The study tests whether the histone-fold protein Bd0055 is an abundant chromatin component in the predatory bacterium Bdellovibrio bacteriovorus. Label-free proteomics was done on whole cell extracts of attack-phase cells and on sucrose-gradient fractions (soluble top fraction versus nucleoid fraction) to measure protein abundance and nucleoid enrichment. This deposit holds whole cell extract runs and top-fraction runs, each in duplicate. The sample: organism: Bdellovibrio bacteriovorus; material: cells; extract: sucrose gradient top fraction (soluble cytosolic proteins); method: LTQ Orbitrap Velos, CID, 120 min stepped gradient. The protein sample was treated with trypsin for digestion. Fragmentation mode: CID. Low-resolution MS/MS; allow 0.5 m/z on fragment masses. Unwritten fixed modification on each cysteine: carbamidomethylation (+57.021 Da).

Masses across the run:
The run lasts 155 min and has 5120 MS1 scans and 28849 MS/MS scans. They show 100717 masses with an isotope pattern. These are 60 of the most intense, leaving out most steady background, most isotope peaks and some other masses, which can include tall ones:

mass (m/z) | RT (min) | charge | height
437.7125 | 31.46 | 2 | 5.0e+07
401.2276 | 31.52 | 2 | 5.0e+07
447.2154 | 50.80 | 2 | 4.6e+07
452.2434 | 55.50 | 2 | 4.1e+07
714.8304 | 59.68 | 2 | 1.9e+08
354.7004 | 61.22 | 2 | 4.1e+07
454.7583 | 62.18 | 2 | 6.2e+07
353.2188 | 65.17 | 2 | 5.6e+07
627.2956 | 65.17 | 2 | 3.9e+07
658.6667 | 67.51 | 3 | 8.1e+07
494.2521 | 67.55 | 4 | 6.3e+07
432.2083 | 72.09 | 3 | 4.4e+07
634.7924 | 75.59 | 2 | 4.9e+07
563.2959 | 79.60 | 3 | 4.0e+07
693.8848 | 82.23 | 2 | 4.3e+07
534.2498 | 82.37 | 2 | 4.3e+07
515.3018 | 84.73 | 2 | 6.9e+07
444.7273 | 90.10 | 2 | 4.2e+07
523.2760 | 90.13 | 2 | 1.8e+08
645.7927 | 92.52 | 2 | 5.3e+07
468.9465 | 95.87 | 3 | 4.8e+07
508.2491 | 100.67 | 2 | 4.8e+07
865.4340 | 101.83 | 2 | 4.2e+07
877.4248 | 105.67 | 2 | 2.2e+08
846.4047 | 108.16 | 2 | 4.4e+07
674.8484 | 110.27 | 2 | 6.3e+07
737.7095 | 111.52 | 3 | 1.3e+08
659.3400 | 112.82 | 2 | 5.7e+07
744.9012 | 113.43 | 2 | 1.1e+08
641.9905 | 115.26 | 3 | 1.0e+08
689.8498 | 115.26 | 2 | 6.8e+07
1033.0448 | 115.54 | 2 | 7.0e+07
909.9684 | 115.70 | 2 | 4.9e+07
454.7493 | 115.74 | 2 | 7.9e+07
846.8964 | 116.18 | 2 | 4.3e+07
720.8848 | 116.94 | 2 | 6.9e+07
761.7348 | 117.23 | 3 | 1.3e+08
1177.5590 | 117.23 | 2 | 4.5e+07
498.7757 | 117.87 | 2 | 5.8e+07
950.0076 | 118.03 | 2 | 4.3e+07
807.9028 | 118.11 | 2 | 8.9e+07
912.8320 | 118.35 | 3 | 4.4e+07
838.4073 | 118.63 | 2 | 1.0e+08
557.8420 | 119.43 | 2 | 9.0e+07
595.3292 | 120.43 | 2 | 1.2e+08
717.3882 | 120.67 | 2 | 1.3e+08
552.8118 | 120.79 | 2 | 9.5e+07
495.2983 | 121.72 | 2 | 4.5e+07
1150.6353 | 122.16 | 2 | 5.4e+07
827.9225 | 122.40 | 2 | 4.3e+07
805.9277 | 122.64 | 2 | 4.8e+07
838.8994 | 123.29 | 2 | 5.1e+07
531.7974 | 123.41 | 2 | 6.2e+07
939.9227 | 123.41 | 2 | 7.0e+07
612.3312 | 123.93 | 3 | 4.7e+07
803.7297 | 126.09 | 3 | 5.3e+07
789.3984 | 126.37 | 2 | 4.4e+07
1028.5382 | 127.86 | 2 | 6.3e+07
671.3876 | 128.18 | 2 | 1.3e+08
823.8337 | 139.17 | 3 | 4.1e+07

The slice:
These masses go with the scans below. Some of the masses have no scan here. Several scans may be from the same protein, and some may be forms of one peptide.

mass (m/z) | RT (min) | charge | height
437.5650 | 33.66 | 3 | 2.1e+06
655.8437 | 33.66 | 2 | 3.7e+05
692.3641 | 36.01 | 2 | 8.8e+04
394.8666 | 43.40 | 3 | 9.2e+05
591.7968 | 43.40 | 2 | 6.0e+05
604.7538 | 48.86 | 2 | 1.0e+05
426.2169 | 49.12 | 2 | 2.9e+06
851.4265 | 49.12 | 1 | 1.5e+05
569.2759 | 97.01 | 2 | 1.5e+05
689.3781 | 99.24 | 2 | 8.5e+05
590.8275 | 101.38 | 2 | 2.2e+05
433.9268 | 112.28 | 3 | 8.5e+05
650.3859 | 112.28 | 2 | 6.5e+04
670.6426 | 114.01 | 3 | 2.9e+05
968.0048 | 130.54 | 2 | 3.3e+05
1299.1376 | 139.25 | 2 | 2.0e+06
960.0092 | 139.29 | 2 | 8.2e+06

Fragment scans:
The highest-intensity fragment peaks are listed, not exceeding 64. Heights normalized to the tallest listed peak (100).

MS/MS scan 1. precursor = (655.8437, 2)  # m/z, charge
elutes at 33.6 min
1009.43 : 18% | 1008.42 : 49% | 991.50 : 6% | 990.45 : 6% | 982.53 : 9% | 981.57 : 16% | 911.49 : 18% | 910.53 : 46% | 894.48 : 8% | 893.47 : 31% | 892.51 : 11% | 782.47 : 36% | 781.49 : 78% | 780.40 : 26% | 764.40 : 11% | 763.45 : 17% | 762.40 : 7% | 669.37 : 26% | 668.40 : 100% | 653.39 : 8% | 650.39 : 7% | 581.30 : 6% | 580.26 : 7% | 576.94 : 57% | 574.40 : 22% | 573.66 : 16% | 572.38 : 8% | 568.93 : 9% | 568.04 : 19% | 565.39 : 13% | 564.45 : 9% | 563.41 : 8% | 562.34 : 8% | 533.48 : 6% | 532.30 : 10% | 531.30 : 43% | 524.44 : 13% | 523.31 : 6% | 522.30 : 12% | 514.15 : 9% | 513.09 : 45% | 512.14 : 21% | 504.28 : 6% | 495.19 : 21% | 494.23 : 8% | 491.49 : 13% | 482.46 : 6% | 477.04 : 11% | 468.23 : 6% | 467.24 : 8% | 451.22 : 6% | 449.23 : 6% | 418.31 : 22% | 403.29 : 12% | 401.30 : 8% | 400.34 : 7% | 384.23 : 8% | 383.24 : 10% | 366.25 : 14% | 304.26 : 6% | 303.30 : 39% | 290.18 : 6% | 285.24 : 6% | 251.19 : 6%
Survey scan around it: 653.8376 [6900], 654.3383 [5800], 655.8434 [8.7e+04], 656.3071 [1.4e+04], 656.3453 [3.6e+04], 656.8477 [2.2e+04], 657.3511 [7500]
Sequence: GTGNAEIHLDRK (very strong)
Protein: Transcription termination factor Rho (rho, Q6MRL2)
Labelled peaks: 303.30 y2; 418.31 y3; 531.30 y4; 668.40 y5; 781.49 y6; 910.53 y7; 981.57 y8; 491.49 y8++; 576.94 y10++; 401.30 b5; 780.40 b8; 893.47 b9; 1008.42 b10; 285.24 y2-H2O; 400.34 y3-H2O; 650.39 y5-H2O; 892.51 y7-H2O; 383.24 b5-H2O; 512.14 b6-H2O; 762.40 b8-H2O; 990.45 b10-H2O; 991.50 b10-NH3; 763.45 y6-H2O or b8-NH3; 532.30 y4 M+1; 669.37 y5 M+1; 782.47 y6 M+1; 894.48 b9 M+1; 911.49 y7 M+1; 982.53 y8 M+1; 1009.43 b10 M+1

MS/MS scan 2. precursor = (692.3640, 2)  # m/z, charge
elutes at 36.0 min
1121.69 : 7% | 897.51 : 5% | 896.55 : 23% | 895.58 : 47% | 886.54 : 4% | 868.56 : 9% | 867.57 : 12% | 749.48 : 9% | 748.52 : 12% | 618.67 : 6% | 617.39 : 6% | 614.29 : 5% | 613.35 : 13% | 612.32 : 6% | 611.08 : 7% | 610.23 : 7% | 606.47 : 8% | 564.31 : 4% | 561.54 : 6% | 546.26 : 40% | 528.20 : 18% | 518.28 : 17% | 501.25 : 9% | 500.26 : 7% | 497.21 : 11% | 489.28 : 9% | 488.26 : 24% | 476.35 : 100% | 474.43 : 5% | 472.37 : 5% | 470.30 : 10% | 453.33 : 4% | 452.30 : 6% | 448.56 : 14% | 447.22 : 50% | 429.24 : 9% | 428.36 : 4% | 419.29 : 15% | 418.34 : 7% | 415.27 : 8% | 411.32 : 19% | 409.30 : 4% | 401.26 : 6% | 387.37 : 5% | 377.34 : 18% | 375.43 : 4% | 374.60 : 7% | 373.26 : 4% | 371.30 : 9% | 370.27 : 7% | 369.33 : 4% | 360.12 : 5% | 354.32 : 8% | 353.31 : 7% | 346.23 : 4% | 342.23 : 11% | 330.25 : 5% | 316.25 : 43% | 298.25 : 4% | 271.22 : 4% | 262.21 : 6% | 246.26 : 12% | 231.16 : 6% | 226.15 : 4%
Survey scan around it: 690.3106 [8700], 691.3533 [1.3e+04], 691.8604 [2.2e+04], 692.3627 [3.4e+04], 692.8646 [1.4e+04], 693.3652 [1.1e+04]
Sequence: no peptide assigned

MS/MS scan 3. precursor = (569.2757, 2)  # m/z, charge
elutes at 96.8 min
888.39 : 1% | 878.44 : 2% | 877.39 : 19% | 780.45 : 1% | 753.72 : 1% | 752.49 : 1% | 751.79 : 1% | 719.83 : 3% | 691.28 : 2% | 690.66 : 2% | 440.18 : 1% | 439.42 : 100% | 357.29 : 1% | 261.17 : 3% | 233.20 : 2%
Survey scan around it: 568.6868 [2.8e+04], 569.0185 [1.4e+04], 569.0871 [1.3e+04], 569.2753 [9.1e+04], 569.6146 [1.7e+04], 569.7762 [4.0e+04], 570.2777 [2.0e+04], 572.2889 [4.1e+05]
Sequence: IFPCMDINK (strong)
Protein: Transcription termination factor Rho (rho, Q6MRL2)
Labelled peaks: 439.42 y7++; 233.20 a2; 877.39 y7 or b7

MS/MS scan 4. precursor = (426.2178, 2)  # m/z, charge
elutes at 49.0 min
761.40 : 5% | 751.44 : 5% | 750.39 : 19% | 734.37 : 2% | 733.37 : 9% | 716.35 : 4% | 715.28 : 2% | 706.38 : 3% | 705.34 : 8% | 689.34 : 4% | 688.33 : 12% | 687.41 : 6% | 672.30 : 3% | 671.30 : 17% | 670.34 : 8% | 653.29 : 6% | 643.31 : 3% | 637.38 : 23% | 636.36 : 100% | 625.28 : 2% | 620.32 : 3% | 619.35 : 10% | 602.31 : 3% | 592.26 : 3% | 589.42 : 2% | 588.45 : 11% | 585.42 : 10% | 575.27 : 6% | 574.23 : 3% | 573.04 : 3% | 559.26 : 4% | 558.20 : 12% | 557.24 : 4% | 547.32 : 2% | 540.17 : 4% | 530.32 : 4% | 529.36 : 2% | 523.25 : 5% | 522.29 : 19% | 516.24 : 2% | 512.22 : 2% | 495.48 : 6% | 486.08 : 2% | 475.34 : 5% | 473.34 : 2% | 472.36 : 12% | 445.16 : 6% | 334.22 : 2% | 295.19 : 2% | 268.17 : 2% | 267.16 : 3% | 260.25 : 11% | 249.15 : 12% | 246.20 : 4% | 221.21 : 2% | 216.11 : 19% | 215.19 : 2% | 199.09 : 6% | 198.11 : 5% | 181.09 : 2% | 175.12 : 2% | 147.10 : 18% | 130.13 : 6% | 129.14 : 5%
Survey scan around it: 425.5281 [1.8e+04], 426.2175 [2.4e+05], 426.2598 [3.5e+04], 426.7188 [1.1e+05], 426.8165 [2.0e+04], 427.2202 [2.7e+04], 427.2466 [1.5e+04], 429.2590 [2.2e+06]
Sequence: TNNDFLK (very strong)
Protein: Transcription termination factor Rho (rho, Q6MRL2)
Labelled peaks: 147.10 y1; 260.25 y2; 522.29 y4; 636.36 y5; 750.39 y6; 216.11 b2; 445.16 b4; 592.26 b5; 705.34 b6; 129.14 y1-H2O; 130.13 y1-NH3; 619.35 y5-NH3; 733.37 y6-NH3; 198.11 b2-H2O; 199.09 b2-NH3; 574.23 b5-H2O; 575.27 b5-NH3; 687.41 b6-H2O; 688.33 b6-NH3; 523.25 y4 M+1; 620.32 y5-NH3 M+1; 637.38 y5 M+1; 689.34 b6-NH3 M+1; 706.38 b6 M+1; 734.37 y6-NH3 M+1; 751.44 y6 M+1

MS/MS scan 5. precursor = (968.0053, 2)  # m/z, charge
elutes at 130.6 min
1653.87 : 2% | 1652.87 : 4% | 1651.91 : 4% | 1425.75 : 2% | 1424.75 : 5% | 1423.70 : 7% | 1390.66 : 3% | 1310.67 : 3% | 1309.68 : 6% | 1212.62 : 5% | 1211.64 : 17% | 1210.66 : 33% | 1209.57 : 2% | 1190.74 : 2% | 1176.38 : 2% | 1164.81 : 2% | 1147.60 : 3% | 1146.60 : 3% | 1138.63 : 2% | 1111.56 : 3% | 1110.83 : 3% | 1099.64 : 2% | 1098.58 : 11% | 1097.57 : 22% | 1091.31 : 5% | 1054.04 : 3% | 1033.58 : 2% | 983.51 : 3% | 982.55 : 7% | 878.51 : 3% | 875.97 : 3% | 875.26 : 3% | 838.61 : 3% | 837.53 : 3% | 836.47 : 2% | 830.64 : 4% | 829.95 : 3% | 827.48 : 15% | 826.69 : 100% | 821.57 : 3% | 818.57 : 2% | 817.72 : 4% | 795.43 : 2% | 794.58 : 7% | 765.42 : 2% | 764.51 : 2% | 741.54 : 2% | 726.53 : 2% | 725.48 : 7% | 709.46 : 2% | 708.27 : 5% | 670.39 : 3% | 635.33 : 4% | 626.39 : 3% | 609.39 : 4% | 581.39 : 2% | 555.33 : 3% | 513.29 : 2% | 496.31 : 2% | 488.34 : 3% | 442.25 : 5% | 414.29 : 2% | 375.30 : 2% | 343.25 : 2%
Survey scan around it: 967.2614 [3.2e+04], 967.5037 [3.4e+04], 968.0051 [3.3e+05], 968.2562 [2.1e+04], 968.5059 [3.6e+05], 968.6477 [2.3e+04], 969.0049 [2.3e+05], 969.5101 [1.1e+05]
Sequence: VLAPMNVIDAM[Oxidation]EFLIDK (very strong)
Protein: Transcription termination factor Rho (rho, Q6MRL2)
Labelled peaks: 375.30 y3; 488.34 y4; 635.33 y5; 764.51 y6; 982.55 y8; 1097.57 y9; 1210.66 y10; 1309.68 y11; 1423.70 y12; 1651.91 y14; 826.69 y14++; 626.39 b6; 725.48 b7; 609.39 b6-NH3; 821.57 b8-NH3; 726.53 b7 M+1; 983.51 y8 M+1; 1098.58 y9 M+1; 1211.64 y10 M+1; 1310.67 y11 M+1; 1424.75 y12 M+1; 1652.87 y14 M+1

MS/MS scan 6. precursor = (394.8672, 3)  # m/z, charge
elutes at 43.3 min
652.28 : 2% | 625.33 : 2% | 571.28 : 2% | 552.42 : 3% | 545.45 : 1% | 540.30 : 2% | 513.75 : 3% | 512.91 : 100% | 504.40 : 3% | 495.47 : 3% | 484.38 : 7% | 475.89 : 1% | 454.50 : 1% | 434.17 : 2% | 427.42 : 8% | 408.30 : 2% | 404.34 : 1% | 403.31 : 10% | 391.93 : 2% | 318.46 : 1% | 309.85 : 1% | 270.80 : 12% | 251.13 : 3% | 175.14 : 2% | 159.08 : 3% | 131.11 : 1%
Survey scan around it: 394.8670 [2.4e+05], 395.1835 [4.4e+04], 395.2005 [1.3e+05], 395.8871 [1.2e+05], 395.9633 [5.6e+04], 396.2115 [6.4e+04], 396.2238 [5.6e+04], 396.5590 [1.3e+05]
Compared with scan 1, the neutral mass is about 128.09 Da lighter. Moved by the same mass, divided by the ion's charge: scan 1's y4 to 403.31 (y3 here), y5 to 540.30 (y4 here), y8++ to 427.42 (y7++ here), y10++ to 512.91 (y9++ here).
Sequence: GTGNAEIHLDR (very strong)
Protein: Transcription termination factor Rho (rho, Q6MRL2)
Labelled peaks: 403.31 y3; 540.30 y4; 270.80 y4++; 427.42 y7++; 484.38 y8++; 512.91 y9++; 159.08 b2; 404.34 y3 M+1

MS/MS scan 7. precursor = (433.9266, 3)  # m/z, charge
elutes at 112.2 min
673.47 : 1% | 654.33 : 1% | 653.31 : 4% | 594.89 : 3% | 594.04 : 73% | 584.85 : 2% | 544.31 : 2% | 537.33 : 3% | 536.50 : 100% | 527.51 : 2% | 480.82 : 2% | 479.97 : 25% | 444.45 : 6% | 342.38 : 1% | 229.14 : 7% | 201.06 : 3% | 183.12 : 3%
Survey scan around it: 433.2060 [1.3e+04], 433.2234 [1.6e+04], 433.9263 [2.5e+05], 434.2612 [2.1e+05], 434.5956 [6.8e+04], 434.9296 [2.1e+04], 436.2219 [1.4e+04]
Sequence: IDIATLEAAVRK (very strong)
Protein: PhnB-like domain-containing protein (Bd1884, Q6MLW9)
Labelled peaks: 673.47 y6; 444.45 y8++; 479.97 y9++; 536.50 y10++; 594.04 y11++; 229.14 b2; 584.85 y11-H2O++; 201.06 a2

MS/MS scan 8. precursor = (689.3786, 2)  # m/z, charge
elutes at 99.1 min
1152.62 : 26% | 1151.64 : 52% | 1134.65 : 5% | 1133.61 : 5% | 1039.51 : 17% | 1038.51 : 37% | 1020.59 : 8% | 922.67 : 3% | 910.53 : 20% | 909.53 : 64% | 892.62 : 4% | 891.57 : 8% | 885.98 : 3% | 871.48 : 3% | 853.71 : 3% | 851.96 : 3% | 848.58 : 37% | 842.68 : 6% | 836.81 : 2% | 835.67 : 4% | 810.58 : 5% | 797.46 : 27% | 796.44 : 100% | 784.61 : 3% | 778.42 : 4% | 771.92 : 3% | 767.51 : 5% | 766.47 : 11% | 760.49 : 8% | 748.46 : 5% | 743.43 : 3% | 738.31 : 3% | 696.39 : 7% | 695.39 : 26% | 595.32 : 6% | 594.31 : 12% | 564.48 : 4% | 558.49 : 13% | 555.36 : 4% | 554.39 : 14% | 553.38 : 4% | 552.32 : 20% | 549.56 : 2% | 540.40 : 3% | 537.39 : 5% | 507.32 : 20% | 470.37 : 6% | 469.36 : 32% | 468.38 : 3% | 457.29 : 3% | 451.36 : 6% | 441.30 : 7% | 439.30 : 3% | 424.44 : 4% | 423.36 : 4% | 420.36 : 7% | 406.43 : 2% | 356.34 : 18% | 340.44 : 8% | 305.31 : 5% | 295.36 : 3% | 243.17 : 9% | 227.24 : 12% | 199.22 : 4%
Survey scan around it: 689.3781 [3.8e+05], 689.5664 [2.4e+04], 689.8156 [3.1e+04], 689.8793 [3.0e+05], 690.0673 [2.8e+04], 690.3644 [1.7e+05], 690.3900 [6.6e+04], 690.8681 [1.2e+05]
Sequence: ILLELTTSSDSAK (very strong)
Protein: PhnB-like domain-containing protein (Bd1884, Q6MLW9)
Labelled peaks: 305.31 y3; 420.36 y4; 507.32 y5; 594.31 y6; 695.39 y7; 796.44 y8; 909.53 y9; 1038.51 y10; 1151.64 y11; 227.24 b2; 340.44 b3; 469.36 b4; 784.61 b7; 871.48 b8; 778.42 y8-H2O; 891.57 y9-H2O; 1020.59 y10-H2O; 1133.61 y11-H2O; 1134.65 y11-NH3; 451.36 b4-H2O; 564.48 b5-H2O; 766.47 b7-H2O; 853.71 b8-H2O; 199.22 a2; 441.30 a4; 554.39 a5; 470.37 b4 M+1; 595.32 y6 M+1; 696.39 y7 M+1; 767.51 b7-H2O M+1; 797.46 y8 M+1; 892.62 y9-H2O M+1; 910.53 y9 M+1; 1039.51 y10 M+1; 1152.62 y11 M+1

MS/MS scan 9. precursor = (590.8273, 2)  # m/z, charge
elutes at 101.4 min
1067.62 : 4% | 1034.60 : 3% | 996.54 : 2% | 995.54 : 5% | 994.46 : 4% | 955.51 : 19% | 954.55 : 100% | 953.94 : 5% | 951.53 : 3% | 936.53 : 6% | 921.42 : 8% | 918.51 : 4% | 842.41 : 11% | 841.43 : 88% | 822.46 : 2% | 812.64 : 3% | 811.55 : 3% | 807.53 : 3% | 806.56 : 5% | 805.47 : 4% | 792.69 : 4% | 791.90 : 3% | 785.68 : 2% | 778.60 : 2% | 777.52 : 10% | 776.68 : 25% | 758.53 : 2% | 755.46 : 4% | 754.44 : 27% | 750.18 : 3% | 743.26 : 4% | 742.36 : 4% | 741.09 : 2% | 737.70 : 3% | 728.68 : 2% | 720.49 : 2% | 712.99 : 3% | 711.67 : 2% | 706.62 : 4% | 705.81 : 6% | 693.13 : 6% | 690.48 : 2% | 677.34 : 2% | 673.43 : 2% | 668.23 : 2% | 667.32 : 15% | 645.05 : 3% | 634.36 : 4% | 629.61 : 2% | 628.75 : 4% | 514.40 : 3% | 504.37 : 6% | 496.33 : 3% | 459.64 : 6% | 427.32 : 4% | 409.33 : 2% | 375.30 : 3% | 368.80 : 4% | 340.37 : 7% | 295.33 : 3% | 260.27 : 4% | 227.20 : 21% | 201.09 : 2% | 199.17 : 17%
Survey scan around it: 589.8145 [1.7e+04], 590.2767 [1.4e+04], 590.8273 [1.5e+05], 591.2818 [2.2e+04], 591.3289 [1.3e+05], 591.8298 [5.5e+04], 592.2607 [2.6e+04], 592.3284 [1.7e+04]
Sequence: LLISSYEDIK (very strong)
Protein: Uncharacterized protein (Bd3066, Q6MIT2)
Labelled peaks: 260.27 y2; 375.30 y3; 504.37 y4; 667.32 y5; 754.44 y6; 841.43 y7; 954.55 y8; 1067.62 y9; 227.20 b2; 340.37 b3; 427.32 b4; 514.40 b5; 806.56 b7; 1034.60 b9; 936.53 y8-H2O; 409.33 b4-H2O; 496.33 b5-H2O; 199.17 a2; 668.23 y5 M+1; 755.46 y6 M+1; 807.53 b7 M+1; 842.41 y7 M+1; 955.51 y8 M+1

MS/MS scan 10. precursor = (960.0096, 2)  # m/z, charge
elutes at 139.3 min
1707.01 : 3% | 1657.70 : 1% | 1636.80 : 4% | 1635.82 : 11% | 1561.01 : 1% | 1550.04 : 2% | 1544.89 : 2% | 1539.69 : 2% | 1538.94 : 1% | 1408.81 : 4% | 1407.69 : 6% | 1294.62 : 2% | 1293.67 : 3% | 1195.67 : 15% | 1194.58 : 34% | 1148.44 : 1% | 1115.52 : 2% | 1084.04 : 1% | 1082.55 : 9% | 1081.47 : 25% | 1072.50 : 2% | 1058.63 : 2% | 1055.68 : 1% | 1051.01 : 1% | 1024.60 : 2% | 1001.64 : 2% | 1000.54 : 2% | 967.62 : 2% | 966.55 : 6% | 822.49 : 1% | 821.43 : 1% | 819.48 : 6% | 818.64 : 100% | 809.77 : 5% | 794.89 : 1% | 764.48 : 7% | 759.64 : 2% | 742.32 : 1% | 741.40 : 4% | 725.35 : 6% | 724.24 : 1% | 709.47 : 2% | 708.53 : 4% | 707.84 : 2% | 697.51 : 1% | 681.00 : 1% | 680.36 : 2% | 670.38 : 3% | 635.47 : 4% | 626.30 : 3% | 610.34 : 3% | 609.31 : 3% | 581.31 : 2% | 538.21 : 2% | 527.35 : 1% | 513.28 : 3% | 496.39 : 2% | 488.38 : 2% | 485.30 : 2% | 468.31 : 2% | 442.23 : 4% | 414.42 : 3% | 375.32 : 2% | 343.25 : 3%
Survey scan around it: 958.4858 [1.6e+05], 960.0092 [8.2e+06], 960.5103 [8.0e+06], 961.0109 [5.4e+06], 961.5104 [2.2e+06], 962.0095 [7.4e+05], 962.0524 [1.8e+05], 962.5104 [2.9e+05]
Against scan 5, the neutral mass is about 15.99 Da lighter. The peaks in common include scan 5's b6, b7, y4, y5 and y6. Shifted by that mass: scan 5's y8 to 966.55, y9 to 1081.47, y10 to 1194.58, y11 to 1293.67, y12 to 1407.69.
Sequence: VLAPMNVIDAMEFLIDK (very strong)
Protein: Transcription termination factor Rho (rho, Q6MRL2)
Labelled peaks: 488.38 y4; 635.47 y5; 764.48 y6; 966.55 y8; 1081.47 y9; 1194.58 y10; 1293.67 y11; 1407.69 y12; 1635.82 y14; 818.64 y14++; 626.30 b6; 725.35 b7; 609.31 b6-NH3; 967.62 y8 M+1; 1082.55 y9 M+1; 1195.67 y10 M+1; 1294.62 y11 M+1; 1408.81 y12 M+1; 1636.80 y14 M+1

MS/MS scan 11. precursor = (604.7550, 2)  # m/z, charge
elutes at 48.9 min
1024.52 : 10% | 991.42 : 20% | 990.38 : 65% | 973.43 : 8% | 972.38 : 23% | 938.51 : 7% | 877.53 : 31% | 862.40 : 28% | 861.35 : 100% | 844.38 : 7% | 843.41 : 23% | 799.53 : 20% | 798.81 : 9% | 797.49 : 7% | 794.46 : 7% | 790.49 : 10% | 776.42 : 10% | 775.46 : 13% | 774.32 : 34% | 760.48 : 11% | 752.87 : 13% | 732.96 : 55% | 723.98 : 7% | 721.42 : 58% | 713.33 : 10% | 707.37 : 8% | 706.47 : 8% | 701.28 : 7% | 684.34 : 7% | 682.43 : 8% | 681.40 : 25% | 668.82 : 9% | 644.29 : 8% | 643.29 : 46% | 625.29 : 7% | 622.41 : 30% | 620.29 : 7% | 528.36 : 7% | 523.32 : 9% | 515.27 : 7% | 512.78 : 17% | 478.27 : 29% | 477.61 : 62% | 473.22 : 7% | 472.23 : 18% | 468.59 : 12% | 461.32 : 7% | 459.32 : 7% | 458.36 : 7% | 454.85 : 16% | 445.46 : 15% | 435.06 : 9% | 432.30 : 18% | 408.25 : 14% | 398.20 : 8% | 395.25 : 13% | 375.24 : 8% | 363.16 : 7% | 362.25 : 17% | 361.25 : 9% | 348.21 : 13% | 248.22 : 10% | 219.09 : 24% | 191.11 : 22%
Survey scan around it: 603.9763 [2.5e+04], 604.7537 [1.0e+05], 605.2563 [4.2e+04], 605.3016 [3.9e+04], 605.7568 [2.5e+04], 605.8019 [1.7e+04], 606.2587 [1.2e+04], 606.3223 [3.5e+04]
Sequence: AFESMM[Oxidation]TM[Oxidation]TK (very strong)
Protein: PhnB-like domain-containing protein (Bd1884, Q6MLW9)
Labelled peaks: 248.22 y2; 395.25 y3; 643.29 y5; 774.32 y6; 861.35 y7; 990.38 y8; 219.09 b2; 348.21 b3; 435.06 b4; 713.33 b6; 478.27 y4-H2O; 625.29 y5-H2O; 972.38 y8-H2O; 191.11 a2; 644.29 y5 M+1; 775.46 y6 M+1; 862.40 y7 M+1; 973.43 y8-H2O M+1; 991.42 y8 M+1

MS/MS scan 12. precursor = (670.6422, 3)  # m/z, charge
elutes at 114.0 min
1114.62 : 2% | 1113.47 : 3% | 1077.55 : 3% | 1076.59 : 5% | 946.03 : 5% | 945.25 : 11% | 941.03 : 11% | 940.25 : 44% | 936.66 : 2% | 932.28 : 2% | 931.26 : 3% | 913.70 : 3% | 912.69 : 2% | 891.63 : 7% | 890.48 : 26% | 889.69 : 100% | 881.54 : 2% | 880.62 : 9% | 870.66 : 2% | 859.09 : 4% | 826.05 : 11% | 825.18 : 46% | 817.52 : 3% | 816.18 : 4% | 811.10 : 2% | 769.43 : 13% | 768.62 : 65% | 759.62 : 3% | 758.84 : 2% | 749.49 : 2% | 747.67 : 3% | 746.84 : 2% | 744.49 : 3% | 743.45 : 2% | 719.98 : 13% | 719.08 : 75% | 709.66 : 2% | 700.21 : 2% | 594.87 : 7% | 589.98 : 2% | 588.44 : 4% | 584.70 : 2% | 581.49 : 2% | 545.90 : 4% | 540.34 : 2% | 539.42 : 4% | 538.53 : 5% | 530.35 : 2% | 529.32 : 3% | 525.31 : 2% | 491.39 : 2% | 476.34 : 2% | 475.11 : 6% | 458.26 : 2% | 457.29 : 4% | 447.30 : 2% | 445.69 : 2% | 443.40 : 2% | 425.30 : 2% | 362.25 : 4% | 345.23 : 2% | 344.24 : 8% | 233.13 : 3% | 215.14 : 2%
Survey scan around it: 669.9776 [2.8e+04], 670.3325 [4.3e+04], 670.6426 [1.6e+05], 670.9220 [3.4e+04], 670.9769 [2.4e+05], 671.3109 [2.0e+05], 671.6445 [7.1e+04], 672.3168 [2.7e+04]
Sequence: MTELVTCVWFDHGEASK (very strong)
Protein: PhnB-like domain-containing protein (Bd1884, Q6MLW9)
Labelled peaks: 491.39 y5; 743.45 y7; 1076.59 y9; 588.44 y10++; 719.08 y12++; 768.62 y13++; 825.18 y14++; 889.69 y15++; 940.25 y16++; 233.13 b2; 362.25 b3; 215.14 b2-H2O; 344.24 b3-H2O; 457.29 b4-H2O; 817.52 b7-H2O; 1077.55 y9 M+1

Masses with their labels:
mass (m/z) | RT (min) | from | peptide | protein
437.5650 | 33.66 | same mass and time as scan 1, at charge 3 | GTGNAEIHLDRK | rho
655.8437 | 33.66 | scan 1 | GTGNAEIHLDRK | rho
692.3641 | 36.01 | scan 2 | unknown | -
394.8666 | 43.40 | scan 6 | GTGNAEIHLDR | rho
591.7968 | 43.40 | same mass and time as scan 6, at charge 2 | GTGNAEIHLDR | rho
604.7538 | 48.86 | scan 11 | AFESMM[Oxidation]TM[Oxidation]TK | PhnB-like domain-containing protein (Q6MLW9)
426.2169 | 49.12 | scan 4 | TNNDFLK | rho
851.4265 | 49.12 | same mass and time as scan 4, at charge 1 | TNNDFLK | rho
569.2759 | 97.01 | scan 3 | IFPCMDINK | rho
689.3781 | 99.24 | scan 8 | ILLELTTSSDSAK | PhnB-like domain-containing protein (Q6MLW9)
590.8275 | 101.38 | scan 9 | LLISSYEDIK | Uncharacterized protein (Q6MIT2)
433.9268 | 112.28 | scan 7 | IDIATLEAAVRK | PhnB-like domain-containing protein (Q6MLW9)
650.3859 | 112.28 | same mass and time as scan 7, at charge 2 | IDIATLEAAVRK | PhnB-like domain-containing protein (Q6MLW9)
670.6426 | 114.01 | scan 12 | MTELVTCVWFDHGEASK | PhnB-like domain-containing protein (Q6MLW9)
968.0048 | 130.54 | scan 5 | VLAPMNVIDAM[Oxidation]EFLIDK | rho
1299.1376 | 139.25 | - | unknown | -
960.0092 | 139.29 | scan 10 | VLAPMNVIDAMEFLIDK | rho

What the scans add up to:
- Scans 1, 3, 4, 5, 6 and 10: 5 peptides of Transcription termination factor Rho (rho, Q6MRL2). These scans cover residues 498-509, 515-523, 547-563 and 569-575 of its 581 residues.
- Scans 7, 8, 11 and 12: 4 peptides of PhnB-like domain-containing protein (Bd1884, Q6MLW9). These scans cover residues 1-17, 122-134 and 138-159 of its 159 residues.